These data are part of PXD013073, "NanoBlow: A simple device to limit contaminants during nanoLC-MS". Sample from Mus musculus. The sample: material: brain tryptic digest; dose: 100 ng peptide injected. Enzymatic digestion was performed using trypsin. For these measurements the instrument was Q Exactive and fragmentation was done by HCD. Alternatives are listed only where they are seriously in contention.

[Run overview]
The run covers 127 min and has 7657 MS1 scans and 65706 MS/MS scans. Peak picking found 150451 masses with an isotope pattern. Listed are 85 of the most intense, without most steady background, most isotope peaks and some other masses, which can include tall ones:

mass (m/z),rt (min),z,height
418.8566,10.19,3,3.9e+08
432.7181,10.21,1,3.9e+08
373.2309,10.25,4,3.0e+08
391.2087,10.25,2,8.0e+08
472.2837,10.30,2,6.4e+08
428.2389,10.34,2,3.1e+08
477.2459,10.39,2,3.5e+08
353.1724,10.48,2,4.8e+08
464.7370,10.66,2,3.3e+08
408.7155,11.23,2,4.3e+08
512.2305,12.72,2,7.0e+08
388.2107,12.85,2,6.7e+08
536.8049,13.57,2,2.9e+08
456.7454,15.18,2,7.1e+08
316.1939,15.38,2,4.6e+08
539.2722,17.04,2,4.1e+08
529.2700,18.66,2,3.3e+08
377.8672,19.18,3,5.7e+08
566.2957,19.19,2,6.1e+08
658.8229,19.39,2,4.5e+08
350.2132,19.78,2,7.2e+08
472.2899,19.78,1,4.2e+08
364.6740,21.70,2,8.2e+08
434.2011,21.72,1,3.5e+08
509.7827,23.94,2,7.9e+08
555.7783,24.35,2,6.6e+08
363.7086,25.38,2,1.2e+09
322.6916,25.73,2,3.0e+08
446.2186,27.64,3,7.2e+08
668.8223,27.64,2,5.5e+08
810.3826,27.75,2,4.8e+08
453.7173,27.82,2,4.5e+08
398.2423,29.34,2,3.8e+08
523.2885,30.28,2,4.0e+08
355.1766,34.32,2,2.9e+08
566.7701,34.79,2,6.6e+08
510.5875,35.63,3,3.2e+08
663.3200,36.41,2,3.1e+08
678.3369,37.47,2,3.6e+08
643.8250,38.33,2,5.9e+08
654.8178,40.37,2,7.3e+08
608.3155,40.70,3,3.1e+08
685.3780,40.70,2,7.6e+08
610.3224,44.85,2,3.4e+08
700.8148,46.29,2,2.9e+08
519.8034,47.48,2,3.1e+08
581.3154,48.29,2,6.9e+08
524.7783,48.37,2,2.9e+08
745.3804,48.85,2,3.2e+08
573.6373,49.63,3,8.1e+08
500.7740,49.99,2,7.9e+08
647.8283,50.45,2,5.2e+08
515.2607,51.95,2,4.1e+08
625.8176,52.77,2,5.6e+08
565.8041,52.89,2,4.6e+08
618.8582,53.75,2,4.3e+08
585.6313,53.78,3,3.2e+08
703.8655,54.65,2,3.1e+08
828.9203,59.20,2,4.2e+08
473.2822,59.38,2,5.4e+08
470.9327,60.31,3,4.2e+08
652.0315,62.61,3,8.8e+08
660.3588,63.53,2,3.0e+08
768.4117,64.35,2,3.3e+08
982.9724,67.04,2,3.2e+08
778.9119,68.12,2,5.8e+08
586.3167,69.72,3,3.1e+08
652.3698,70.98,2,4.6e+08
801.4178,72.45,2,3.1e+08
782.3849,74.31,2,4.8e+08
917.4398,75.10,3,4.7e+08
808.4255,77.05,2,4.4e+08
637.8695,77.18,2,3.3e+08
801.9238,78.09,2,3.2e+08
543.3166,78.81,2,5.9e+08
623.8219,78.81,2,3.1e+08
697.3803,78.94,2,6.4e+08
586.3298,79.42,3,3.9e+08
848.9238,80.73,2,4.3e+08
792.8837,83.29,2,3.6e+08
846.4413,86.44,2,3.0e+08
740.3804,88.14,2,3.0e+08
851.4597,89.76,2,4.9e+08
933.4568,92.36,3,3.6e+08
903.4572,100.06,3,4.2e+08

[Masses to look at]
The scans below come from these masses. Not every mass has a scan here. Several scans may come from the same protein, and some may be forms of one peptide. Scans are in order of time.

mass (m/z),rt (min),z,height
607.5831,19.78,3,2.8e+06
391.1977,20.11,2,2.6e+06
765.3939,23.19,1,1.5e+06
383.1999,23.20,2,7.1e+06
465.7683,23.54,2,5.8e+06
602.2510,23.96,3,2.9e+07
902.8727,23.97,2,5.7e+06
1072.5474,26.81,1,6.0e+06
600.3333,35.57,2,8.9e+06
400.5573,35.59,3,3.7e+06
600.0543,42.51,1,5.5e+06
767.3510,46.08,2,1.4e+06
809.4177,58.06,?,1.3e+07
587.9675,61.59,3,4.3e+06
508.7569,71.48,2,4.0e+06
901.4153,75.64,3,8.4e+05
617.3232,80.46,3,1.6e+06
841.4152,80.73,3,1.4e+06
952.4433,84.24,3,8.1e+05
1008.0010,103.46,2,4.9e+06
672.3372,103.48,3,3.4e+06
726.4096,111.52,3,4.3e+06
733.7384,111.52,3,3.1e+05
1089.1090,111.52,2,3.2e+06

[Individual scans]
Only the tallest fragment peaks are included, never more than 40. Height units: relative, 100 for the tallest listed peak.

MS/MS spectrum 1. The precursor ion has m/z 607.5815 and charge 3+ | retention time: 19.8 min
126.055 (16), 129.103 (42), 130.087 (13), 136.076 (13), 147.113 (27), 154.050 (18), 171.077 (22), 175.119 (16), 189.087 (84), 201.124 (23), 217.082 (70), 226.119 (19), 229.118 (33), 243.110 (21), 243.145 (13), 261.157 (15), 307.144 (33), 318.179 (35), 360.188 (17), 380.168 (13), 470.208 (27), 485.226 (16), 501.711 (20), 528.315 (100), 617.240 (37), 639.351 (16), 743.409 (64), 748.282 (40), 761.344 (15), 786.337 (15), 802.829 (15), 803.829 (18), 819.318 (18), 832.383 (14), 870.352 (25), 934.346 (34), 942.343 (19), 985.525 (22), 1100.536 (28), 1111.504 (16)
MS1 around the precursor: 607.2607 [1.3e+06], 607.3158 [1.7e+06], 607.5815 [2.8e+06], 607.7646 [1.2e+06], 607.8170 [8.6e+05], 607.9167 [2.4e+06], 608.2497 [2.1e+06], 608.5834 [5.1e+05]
Ions assigned:
147.11 → y(1)+ +K
307.14 → y(2)+ +C(cam)
470.21 → y(3)+ +Y
617.24 → y(4)+ +M(ox)
748.28 → y(5)+ +M
819.32 → y(6)+ +A
934.35 → y(7)+ +D
802.83 → y(13)++
217.08 → b(2)+ +SE
380.17 → b(7)++
501.71 → b(9)++ +QD
129.10 → y(1)-H2O+
130.09 → y(1)-NH3+
870.35 → b(8)-NH3+
189.09 → a(2)+
243.15 → int(NK)
136.08 → imm Y
Candidates:
  SENKNEGQDAMM(ox)YC(cam)K 95%
Source protein: Neuroplastin (Nptn, P97300)

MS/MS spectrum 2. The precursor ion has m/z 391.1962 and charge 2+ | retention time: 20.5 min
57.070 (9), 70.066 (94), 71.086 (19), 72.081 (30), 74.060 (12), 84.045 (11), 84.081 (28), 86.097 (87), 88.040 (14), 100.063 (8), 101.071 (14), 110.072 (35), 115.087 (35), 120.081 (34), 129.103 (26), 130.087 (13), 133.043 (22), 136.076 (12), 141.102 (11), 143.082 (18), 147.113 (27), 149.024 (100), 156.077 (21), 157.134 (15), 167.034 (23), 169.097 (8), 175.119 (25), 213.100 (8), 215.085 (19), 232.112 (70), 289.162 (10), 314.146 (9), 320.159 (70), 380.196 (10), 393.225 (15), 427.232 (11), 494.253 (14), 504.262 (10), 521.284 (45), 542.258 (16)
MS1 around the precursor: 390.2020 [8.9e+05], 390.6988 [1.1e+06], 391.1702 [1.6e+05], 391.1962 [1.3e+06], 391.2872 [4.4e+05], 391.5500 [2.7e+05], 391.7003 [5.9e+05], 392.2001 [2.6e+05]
Ions assigned:
156.08 → y(1)+ +H
213.10 → y(2)+ +G
314.15 → y(3)+ +T
427.23 → y(4)+ +I
542.26 → y(5)+ +D
320.16 → y(6)++ +P
143.08 → b(2)+ +AA
115.09 → a(2)+
70.07 → imm P
74.06 → imm T
86.10 → imm L/I
88.04 → imm D
110.07 → imm H
Candidates:
  AAPDITGH 99%
Source protein: Neuroplastin (Nptn, P97300)

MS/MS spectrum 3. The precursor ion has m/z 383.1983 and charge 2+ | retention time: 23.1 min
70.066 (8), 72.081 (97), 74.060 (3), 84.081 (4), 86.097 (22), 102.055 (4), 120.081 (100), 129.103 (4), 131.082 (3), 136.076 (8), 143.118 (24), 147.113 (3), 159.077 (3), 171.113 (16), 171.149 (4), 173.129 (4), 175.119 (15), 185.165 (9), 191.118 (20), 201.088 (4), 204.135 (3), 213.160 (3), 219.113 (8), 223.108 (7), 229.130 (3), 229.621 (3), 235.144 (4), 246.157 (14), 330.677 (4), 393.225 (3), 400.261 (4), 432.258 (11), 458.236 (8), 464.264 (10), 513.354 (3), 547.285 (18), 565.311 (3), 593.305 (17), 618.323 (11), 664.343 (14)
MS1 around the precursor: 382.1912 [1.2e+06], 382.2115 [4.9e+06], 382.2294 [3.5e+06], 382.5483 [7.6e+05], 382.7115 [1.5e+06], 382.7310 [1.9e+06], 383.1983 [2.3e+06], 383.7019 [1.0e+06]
Ions assigned:
175.12 → y(1)+ +R
246.16 → y(2)+ +A
393.23 → y(3)+ +F
464.26 → y(4)+ +A
593.31 → y(5)+ +E
664.34 → y(6)+ +A
229.13 → y(2)-NH3+
74.06 → a(1)+
102.06 → imm E
120.08 → imm F
Candidates:
  TAEAFAR 99%
Source protein: Ran-binding protein 9 (Ranbp9, P69566)

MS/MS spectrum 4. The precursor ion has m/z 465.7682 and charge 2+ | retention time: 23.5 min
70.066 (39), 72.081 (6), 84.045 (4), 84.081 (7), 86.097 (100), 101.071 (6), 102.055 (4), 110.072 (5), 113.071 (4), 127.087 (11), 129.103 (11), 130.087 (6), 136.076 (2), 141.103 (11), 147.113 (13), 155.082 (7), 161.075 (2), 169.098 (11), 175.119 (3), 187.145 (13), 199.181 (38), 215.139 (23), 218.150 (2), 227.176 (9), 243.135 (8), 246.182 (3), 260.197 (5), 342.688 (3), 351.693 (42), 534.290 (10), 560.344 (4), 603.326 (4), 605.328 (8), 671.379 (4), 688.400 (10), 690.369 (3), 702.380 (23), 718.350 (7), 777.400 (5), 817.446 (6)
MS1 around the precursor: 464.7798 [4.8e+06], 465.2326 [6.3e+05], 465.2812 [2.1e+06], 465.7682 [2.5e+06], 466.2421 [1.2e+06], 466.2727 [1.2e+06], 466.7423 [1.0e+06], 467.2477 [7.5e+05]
Ions assigned:
147.11 → y(1)+ +K
246.18 → y(2)+ +V
560.34 → y(5)+ +SNI
688.40 → y(6)+ +Q
817.45 → y(7)+ +E
243.14 → b(2)+ +LE
129.10 → y(1)-H2O+
130.09 → y(1)-NH3+
671.38 → y(6)-NH3+
215.14 → a(2)+
72.08 → imm V
84.05 → imm E-H2O
84.08 → imm K-NH3
86.10 → imm L/I
101.07 → imm Q
102.06 → imm E
Candidates:
  LEQSNIVK 99%
Source protein: Peptidyl-prolyl cis-trans isomerase FKBP4 (Fkbp4, P30416)

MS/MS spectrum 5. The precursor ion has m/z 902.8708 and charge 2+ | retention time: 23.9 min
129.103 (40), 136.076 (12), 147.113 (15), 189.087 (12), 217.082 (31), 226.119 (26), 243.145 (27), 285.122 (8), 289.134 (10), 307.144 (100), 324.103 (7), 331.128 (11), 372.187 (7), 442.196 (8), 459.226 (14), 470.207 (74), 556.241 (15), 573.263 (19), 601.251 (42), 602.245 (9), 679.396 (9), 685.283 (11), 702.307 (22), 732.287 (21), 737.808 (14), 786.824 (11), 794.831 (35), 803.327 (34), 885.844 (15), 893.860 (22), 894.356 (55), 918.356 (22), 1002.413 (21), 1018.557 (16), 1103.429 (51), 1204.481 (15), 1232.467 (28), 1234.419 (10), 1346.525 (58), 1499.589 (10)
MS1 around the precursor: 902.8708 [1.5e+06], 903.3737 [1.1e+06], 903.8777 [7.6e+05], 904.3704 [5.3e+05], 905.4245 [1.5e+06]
Compared with scan 1, this peptide measures about 16.00 Da lighter. Recurring here: that scan's b(2)+, y(1)+, y(2)+ and y(3)+. Shifted by that mass, divided by the ion's charge: scan 1's y(4)+ to 601.25, y(5)+ to 732.29, y(6)+ to 803.33, y(7)+ to 918.36, y(13)++ to 794.83.
Ions assigned:
147.11 → y(1)+ +K
307.14 → y(2)+ +C(cam)
470.21 → y(3)+ +Y
601.25 → y(4)+ +M
732.29 → y(5)+ +M
803.33 → y(6)+ +A
918.36 → y(7)+ +D
1103.43 → y(9)+ +GQ
1232.47 → y(10)+ +E
1346.53 → y(11)+ +N
737.81 → y(12)++ +K
794.83 → y(13)++ +N
217.08 → b(2)+ +SE
331.13 → b(3)+ +N
459.23 → b(4)+ +K
573.26 → b(5)+ +N
702.31 → b(6)+ +E
1002.41 → b(9)+ +GQD
1204.48 → b(11)+ +AM
129.10 → y(1)-H2O+
289.13 → y(2)-H2O+
442.20 → b(4)-NH3+
556.24 → b(5)-NH3+
685.28 → b(6)-NH3+
189.09 → a(2)+
893.86 → prec-H2O++
894.36 → prec-NH3++
243.15 → int(NK)
324.10 → int(YC(cam))
372.19 → int(ENK)
136.08 → imm Y
Candidates:
  SENKNEGQDAMMYC(cam)K 99%
Source protein: Neuroplastin (Nptn, P97300)

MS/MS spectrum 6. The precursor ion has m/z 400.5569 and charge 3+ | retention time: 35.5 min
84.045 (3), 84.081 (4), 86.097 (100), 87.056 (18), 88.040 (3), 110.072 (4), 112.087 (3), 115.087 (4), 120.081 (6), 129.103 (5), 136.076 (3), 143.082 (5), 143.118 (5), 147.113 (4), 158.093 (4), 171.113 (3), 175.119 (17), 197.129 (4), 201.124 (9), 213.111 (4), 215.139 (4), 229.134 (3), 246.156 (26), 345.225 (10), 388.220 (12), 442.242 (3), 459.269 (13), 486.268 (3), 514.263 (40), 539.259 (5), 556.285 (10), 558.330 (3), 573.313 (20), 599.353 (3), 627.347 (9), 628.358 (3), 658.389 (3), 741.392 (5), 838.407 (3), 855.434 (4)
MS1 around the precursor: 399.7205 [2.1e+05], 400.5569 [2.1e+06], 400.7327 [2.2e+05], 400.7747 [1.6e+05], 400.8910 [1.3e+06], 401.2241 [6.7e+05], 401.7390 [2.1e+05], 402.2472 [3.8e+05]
Ions assigned:
175.12 → y(1)+ +R
246.16 → y(2)+ +A
345.23 → y(3)+ +V
459.27 → y(4)+ +N
573.31 → y(5)+ +N
514.26 → b(4)+
627.35 → b(5)+ +L
741.39 → b(6)+ +N
855.43 → b(7)+ +N
158.09 → y(1)-NH3+
442.24 → y(4)-NH3+
556.29 → y(5)-NH3+
838.41 → b(7)-NH3+
486.27 → a(4)+
599.35 → a(5)+
143.12 → int(VA-CO)
171.11 → int(VA)
84.05 → imm E-H2O
86.10 → imm L/I
87.06 → imm N
88.04 → imm D
112.09 → imm R-NH3
Candidates:
  REDLLNNVAR 99%
Source protein: 4-aminobutyrate aminotransferase, mitochondrial (Abat, P61922)

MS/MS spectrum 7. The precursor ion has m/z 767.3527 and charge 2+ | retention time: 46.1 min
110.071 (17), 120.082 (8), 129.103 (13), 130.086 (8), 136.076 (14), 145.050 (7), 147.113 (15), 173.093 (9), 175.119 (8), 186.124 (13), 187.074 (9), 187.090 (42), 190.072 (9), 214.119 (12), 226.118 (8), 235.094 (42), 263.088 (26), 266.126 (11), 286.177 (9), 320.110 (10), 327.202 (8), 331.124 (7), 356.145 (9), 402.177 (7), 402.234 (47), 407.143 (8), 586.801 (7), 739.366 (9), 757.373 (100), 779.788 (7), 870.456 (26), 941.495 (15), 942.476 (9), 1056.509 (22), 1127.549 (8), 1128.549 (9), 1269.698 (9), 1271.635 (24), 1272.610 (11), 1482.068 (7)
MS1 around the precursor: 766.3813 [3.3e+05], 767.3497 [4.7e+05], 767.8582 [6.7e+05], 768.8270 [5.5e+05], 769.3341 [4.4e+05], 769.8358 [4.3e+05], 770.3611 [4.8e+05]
Ions assigned:
147.11 → y(1)+ +K
402.23 → y(4)+ +PSA
757.37 → y(7)+ +PEE
870.46 → y(8)+ +L
941.50 → y(9)+ +A
1056.51 → y(10)+ +D
1127.55 → y(11)+ +A
263.09 → b(2)+ +MM
320.11 → b(3)+ +G
407.14 → b(4)+ +S
129.10 → y(1)-H2O+
130.09 → y(1)-NH3+
739.37 → y(7)-H2O+
235.09 → a(2)+
331.12 → int(GSAD)
356.15 → int(PEE)
1128.55 → y(11)+ 13C
Candidates:
  MMGSADALPEEPSAK 99%
Source protein: Ubiquitin carboxyl-terminal hydrolase 14 (Usp14, Q9JMA1)

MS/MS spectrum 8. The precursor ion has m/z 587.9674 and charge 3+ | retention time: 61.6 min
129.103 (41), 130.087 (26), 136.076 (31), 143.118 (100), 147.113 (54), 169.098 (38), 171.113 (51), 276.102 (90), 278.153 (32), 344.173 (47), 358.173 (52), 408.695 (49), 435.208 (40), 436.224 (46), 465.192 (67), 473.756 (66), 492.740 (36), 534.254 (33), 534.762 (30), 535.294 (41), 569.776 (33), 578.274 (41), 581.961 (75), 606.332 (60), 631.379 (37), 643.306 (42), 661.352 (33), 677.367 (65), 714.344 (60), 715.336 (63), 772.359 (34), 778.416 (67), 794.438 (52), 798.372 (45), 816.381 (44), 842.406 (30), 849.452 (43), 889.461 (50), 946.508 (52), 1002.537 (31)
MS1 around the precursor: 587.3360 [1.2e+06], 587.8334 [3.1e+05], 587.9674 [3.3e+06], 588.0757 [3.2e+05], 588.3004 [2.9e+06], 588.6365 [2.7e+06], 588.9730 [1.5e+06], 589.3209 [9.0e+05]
Ions assigned:
147.11 → y(1)+ +K
278.15 → y(2)+ +M
436.22 → y(4)+ +SA
535.29 → y(5)+ +V
606.33 → y(6)+ +A
677.37 → y(7)+ +A
778.42 → y(8)+ +T
849.45 → y(9)+ +A
946.51 → y(10)+ +P
473.76 → y(10)++
465.19 → b(4)+
578.27 → b(5)+ +L
715.34 → b(6)+ +H
358.17 → b(6)++
816.38 → b(7)+ +T
408.70 → b(7)++
492.74 → b(9)++ +PA
129.10 → y(1)-H2O+
130.09 → y(1)-NH3+
798.37 → b(7)-H2O+
534.25 → b(10)-H2O++
569.78 → b(11)-H2O++
581.96 → prec-H2O+++
143.12 → int(AV-CO)
169.10 → int(PA)
171.11 → int(AV)
Candidates:
  C(pyrocam)AIHLHTPATAAVSAMK 70%
  another sequence or form 30%
Source protein: Beta-adducin (Add2, Q9QYB8), if the peptide is right

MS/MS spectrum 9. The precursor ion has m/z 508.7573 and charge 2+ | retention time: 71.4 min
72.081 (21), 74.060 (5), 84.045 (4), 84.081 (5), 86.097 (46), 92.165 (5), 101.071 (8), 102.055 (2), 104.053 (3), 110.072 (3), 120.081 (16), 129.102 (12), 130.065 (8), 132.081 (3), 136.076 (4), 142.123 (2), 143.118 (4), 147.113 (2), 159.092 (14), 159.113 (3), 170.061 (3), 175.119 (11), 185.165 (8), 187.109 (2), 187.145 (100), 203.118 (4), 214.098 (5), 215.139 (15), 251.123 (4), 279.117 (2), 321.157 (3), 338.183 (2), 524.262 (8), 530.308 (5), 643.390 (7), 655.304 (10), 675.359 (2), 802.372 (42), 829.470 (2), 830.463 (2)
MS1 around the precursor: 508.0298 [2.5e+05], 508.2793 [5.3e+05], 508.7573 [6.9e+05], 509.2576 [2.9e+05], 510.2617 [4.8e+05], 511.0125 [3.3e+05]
Ions assigned:
175.12 → y(1)+ +R
338.18 → y(2)+ +Y
524.26 → y(3)+ +W
655.30 → y(4)+ +M
802.37 → y(5)+ +F
215.14 → b(2)+ +TI
321.16 → y(2)-NH3+
74.06 → a(1)+
187.15 → a(2)+
251.12 → int(FM-CO)
279.12 → int(FM)
86.10 → imm L/I
104.05 → imm M
120.08 → imm F
136.08 → imm Y
159.09 → imm W
Candidates:
  TIFMWYR 99%
Source protein: 4-aminobutyrate aminotransferase, mitochondrial (Abat, P61922)

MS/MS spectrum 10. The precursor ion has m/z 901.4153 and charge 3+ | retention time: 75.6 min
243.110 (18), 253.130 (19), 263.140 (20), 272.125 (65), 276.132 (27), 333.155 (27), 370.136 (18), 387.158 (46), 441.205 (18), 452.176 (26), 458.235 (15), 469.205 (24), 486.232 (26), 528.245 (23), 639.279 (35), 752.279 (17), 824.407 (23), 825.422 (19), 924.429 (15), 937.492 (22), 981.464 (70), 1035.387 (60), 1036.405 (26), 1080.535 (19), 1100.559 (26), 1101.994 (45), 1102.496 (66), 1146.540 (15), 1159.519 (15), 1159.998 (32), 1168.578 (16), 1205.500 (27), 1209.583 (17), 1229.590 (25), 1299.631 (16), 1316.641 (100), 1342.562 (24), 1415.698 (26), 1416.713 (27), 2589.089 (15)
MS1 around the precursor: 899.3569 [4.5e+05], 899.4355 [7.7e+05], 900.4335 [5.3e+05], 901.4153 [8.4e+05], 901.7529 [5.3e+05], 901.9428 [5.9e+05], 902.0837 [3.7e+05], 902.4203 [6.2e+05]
Ions assigned:
752.28 → y(5)+
1035.39 → y(8)+ +PAD
1205.50 → y(10)+ +GI
1342.56 → y(11)+ +H
1101.99 → y(18)++
1159.52 → y(19)++ +D
272.13 → b(3)+ +GDV
1102.50 → y(18)++ 13C
Candidates:
  GDVIDPYVC(cam)VEIHGIPADC(cam)C(cam)EQR 90%
Source protein: Inactive phospholipase C-like protein 1 (Plcl1, Q3USB7)

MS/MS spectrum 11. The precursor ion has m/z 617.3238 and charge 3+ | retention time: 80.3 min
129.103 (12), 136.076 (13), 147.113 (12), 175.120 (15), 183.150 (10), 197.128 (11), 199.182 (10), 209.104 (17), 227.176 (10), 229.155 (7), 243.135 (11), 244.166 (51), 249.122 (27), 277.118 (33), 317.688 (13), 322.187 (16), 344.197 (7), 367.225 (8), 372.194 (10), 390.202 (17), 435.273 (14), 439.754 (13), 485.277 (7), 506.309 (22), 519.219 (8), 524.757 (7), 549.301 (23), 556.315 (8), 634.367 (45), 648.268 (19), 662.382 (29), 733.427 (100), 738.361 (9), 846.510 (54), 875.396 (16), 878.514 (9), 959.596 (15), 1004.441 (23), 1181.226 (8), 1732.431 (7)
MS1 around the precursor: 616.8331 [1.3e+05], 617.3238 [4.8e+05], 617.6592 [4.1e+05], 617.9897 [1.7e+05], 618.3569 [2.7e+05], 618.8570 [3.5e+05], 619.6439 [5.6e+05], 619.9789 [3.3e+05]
Ions assigned:
147.11 → y(1)+ +K
244.17 → y(2)+ +P
519.22 → y(4)+ +C(cam)D
648.27 → y(5)+ +E
875.40 → y(7)+ +NL
1004.44 → y(8)+ +E
209.10 → b(2)+ +AH
322.19 → b(3)+ +L
435.27 → b(4)+ +L
506.31 → b(5)+ +A
634.37 → b(6)+ +Q
317.69 → b(6)++
733.43 → b(7)+ +V
367.23 → b(7)++
846.51 → b(8)+ +I
129.10 → y(1)-H2O+
199.18 → int(LL-CO)
227.18 → int(LL)
243.14 → int(IE)
Candidates:
  AHLLAQVIENLEC(cam)DPK 99%
Source protein: m7GpppX diphosphatase (Dcps, Q9DAR7)

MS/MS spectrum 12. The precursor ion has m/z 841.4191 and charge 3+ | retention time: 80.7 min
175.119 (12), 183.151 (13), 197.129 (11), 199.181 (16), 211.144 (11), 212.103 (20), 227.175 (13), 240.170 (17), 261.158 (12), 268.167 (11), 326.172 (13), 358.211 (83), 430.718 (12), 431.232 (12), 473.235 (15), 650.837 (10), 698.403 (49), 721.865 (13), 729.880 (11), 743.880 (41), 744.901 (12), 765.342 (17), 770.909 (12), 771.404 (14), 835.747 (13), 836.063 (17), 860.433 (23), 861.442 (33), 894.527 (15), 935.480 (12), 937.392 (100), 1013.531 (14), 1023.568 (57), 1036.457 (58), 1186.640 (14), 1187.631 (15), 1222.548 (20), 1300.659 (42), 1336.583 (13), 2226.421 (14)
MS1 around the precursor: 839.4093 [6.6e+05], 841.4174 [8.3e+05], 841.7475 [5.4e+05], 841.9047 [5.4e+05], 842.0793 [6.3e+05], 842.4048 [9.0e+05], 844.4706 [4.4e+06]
Ions assigned:
261.16 → y(2)+ +NK
358.21 → y(3)+ +P
473.24 → y(4)+ +D
765.34 → y(6)+ +YE
937.39 → y(8)+ +GD
1036.46 → y(9)+ +V
1222.55 → y(10)+ +W
1336.58 → y(11)+ +N
698.40 → b(6)+
894.53 → b(8)+ +PV
1023.57 → b(9)+ +E
1186.64 → b(10)+ +Y
1300.66 → b(11)+ +N
650.84 → b(11)++
743.88 → b(12)++ +W
175.12 → b(3)-H2O++
183.15 → int(PI-CO)
197.13 → int(PV)
211.14 → int(PI)
212.10 → int(PN)
326.17 → int(PVE)
Candidates:
  LRPISMPVEYNWVGDYEDPNK 90%
Source protein: Connector enhancer of kinase suppressor of ras 2 (Cnksr2, Q80YA9)

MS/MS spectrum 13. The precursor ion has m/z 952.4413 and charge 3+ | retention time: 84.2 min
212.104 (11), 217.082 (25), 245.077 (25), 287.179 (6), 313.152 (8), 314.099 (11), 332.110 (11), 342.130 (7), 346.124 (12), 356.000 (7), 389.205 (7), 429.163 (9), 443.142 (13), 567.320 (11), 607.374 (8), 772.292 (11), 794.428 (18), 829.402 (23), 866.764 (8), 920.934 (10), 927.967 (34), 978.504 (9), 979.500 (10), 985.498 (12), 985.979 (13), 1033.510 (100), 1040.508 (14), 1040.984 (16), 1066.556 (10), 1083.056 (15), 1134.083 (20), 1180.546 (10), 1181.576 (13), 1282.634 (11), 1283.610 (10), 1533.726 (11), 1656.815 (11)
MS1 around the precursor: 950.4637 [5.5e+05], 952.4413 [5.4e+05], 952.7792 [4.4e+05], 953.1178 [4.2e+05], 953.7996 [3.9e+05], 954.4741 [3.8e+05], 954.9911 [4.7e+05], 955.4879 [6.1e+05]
Ions assigned:
567.32 → y(4)+
1066.56 → y(8)+
1181.58 → y(9)+ +D
1282.63 → y(10)+ +T
927.97 → y(15)++
1033.51 → y(17)++ +PN
1083.06 → y(18)++ +V
245.08 → b(2)+ +DE
332.11 → b(3)+ +S
314.10 → b(3)-H2O+
443.14 → b(4)-H2O+
772.29 → b(7)-H2O+
217.08 → a(2)+
212.10 → int(PN)
Candidates:
  DESEETVPNPFSQLTDQELEEYKK 90%
Source protein: Beta-adducin (Add2, Q9QYB8)

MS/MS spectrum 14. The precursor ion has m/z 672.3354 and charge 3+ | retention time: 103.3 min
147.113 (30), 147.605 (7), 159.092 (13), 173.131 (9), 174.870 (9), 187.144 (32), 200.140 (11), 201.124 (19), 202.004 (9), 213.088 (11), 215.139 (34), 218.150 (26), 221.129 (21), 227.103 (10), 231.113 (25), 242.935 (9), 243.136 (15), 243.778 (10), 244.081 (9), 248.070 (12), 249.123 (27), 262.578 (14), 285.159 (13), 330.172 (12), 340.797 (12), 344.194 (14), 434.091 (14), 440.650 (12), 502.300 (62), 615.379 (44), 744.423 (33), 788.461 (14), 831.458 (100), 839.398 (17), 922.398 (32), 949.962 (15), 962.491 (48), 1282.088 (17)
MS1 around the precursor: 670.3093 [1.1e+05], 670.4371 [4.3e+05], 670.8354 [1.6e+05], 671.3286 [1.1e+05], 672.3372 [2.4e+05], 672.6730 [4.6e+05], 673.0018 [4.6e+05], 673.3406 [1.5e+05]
Ions assigned:
147.11 → y(1)+ +K
218.15 → y(2)+ +A
502.30 → y(5)+ +GNI
615.38 → y(6)+ +L
744.42 → y(7)+ +E
831.46 → y(8)+ +S
962.49 → y(9)+ +M
249.12 → b(2)+ +FT
200.14 → y(2)-H2O+
201.12 → y(2)-NH3+
243.14 → y(5)-NH3++
231.11 → b(2)-H2O+
344.19 → b(3)-H2O+
922.40 → b(8)-H2O+
221.13 → a(2)+
187.14 → int(TL-CO)
215.14 → int(TL)
248.07 → int(SC(cam))
Candidates:
  FTLSC(cam)TETLMSELGNIAK 90%
Source protein: Guanine deaminase (Gda, Q9R111)

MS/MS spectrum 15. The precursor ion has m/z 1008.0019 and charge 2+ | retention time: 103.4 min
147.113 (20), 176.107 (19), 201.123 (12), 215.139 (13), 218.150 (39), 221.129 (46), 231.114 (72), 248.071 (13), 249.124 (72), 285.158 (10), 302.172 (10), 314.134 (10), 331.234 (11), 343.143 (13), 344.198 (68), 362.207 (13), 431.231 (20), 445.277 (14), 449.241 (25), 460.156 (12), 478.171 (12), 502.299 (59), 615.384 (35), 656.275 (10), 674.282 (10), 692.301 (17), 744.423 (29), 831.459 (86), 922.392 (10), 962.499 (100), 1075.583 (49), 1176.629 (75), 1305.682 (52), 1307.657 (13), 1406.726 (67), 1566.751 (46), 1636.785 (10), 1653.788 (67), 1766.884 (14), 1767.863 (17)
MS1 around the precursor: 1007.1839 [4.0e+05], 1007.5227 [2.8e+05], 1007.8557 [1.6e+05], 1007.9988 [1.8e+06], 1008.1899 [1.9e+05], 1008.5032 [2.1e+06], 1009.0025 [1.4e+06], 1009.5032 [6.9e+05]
The same neutral mass as scan 14, in a different charge state and at about the same time. Recurring here: that scan's b(2)+, y(1)+, y(2)+, y(5)+, y(6)+, y(7)+, y(8)+ and y(9)+.
Ions assigned:
147.11 → y(1)+ +K
218.15 → y(2)+ +A
331.23 → y(3)+ +I
445.28 → y(4)+ +N
502.30 → y(5)+ +G
615.38 → y(6)+ +L
744.42 → y(7)+ +E
831.46 → y(8)+ +S
962.50 → y(9)+ +M
1075.58 → y(10)+ +L
1176.63 → y(11)+ +T
1305.68 → y(12)+ +E
1406.73 → y(13)+ +T
1566.75 → y(14)+ +C(cam)
1653.79 → y(15)+ +S
1766.88 → y(16)+ +L
249.12 → b(2)+ +FT
362.21 → b(3)+ +L
449.24 → b(4)+ +S
201.12 → y(2)-NH3+
231.11 → b(2)-H2O+
344.20 → b(3)-H2O+
431.23 → b(4)-H2O+
692.30 → b(6)-H2O+
922.39 → b(8)-H2O+
221.13 → a(2)+
215.14 → int(TL)
248.07 → int(SC(cam))
285.16 → int(LGN)
302.17 → int(TLS)
Candidates:
  FTLSC(cam)TETLMSELGNIAK 99%
Source protein: Guanine deaminase (Gda, Q9R111)

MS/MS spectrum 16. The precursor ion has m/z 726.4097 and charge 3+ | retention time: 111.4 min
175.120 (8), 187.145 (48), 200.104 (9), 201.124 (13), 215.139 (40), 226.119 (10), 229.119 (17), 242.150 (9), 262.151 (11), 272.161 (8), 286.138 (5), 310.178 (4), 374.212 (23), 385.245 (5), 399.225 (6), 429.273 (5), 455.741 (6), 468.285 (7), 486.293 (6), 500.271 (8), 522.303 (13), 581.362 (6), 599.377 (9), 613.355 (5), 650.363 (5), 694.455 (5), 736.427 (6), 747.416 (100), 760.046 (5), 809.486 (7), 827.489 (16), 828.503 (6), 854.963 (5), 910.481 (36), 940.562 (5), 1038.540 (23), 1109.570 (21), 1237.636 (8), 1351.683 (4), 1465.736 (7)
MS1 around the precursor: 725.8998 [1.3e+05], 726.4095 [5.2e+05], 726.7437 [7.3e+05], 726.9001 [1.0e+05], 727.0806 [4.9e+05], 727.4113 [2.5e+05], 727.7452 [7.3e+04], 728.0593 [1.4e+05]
Ions assigned:
175.12 → y(1)+ +R
262.15 → y(2)+ +S
522.30 → y(4)+ +FI
650.36 → y(5)+ +Q
747.42 → y(6)+ +P
374.21 → y(6)++
910.48 → y(7)+ +Y
455.74 → y(7)++
1038.54 → y(8)+ +Q
1109.57 → y(9)+ +A
1237.64 → y(10)+ +Q
1465.74 → y(12)+ +DL
215.14 → b(2)+ +TL
429.27 → b(4)+ +LT
486.29 → b(5)+ +G
599.38 → b(6)+ +L
827.49 → b(8)+ +LD
468.29 → b(5)-H2O+
581.36 → b(6)-H2O+
694.46 → b(7)-H2O+
809.49 → b(8)-H2O+
187.15 → a(2)+
200.10 → int(QA)
201.12 → int(IS)
226.12 → int(PQ)
229.12 → int(LD)
242.15 → int(LQ)
272.16 → int(LTG)
385.25 → int(LLTG)
399.23 → int(GLLD)
Candidates:
  TLLTGLLDLQAQYPQFISR 99%
Source protein: 4-aminobutyrate aminotransferase, mitochondrial (Abat, P61922)

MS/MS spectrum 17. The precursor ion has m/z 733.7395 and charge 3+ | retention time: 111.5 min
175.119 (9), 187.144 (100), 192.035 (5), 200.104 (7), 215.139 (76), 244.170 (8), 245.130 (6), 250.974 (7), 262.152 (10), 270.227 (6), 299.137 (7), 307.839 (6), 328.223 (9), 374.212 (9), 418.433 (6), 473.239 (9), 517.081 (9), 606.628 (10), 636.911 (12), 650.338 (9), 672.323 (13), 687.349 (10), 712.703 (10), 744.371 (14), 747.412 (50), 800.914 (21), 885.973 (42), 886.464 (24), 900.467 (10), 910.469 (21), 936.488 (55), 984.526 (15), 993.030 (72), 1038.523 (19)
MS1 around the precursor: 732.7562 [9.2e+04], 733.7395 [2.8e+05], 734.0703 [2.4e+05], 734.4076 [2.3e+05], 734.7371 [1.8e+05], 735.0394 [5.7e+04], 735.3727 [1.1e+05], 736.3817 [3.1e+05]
Against scan 16, the neutral mass is about 21.99 Da heavier. Recurring here: scan 16's b(2)+, y(1)+, y(2)+, y(6)+, y(6)++ and y(7)+.
Ions assigned:
175.12 → y(1)+ +R
262.15 → y(2)+ +S
747.41 → y(6)+
374.21 → y(6)++
910.47 → y(7)+ +Y
744.37 → y(12)++
800.91 → y(13)++ +L
885.97 → y(15)++ +GL
936.49 → y(16)++ +T
993.03 → y(17)++ +L
215.14 → b(2)+ +TL
328.22 → b(3)+ +L
984.53 → y(17)-NH3++
187.14 → a(2)+
200.10 → int(QA)
Candidates:
  TLLTGLLDLQAQYPQFISR and a sodium ion in place of a proton (+21.982 Da), position not fixed by the fragments 90%
Source protein: 4-aminobutyrate aminotransferase, mitochondrial (Abat, P61922)

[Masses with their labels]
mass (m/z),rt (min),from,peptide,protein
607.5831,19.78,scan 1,SENKNEGQDAMM(ox)YC(cam)K,Nptn
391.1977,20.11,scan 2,AAPDITGH,Nptn
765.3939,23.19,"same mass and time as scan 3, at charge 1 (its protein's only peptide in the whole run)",TAEAFAR,Ranbp9 (rests on one peptide)
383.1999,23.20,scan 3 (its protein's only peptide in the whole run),TAEAFAR,Ranbp9 (rests on one peptide)
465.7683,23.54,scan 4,LEQSNIVK,Fkbp4
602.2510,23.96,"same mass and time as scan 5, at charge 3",SENKNEGQDAMMYC(cam)K,Nptn
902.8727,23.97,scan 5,SENKNEGQDAMMYC(cam)K,Nptn
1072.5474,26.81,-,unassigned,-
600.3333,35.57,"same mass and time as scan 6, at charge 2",REDLLNNVAR,Abat
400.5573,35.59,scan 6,REDLLNNVAR,Abat
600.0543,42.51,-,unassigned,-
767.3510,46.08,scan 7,MMGSADALPEEPSAK,Usp14
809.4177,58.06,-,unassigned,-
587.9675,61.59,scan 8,C(pyrocam)AIHLHTPATAAVSAMK (uncertain),"Add2, if the peptide is right"
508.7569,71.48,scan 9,TIFMWYR,Abat
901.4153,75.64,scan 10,GDVIDPYVC(cam)VEIHGIPADC(cam)C(cam)EQR,Plcl1
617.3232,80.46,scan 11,AHLLAQVIENLEC(cam)DPK,Dcps
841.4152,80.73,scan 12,LRPISMPVEYNWVGDYEDPNK,Cnksr2
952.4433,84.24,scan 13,DESEETVPNPFSQLTDQELEEYKK,Add2
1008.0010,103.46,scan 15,FTLSC(cam)TETLMSELGNIAK,Gda
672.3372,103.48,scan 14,FTLSC(cam)TETLMSELGNIAK,Gda
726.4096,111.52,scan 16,TLLTGLLDLQAQYPQFISR,Abat
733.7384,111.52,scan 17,TLLTGLLDLQAQYPQFISR with a sodium ion in place of a proton (+21.982 Da); the site is not settled,Abat
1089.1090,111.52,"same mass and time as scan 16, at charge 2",TLLTGLLDLQAQYPQFISR,Abat

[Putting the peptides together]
- Scans 1, 2 and 5: 2 peptides of Neuroplastin (Nptn, P97300). These scans cover residues 235-242 and 245-259 of its 397 residues.
- Scans 6, 9, 16 and 17: 3 peptides of 4-aminobutyrate aminotransferase, mitochondrial (Abat, P61922). These scans cover residues 174-180, 401-410 and 414-432 of its 500 residues.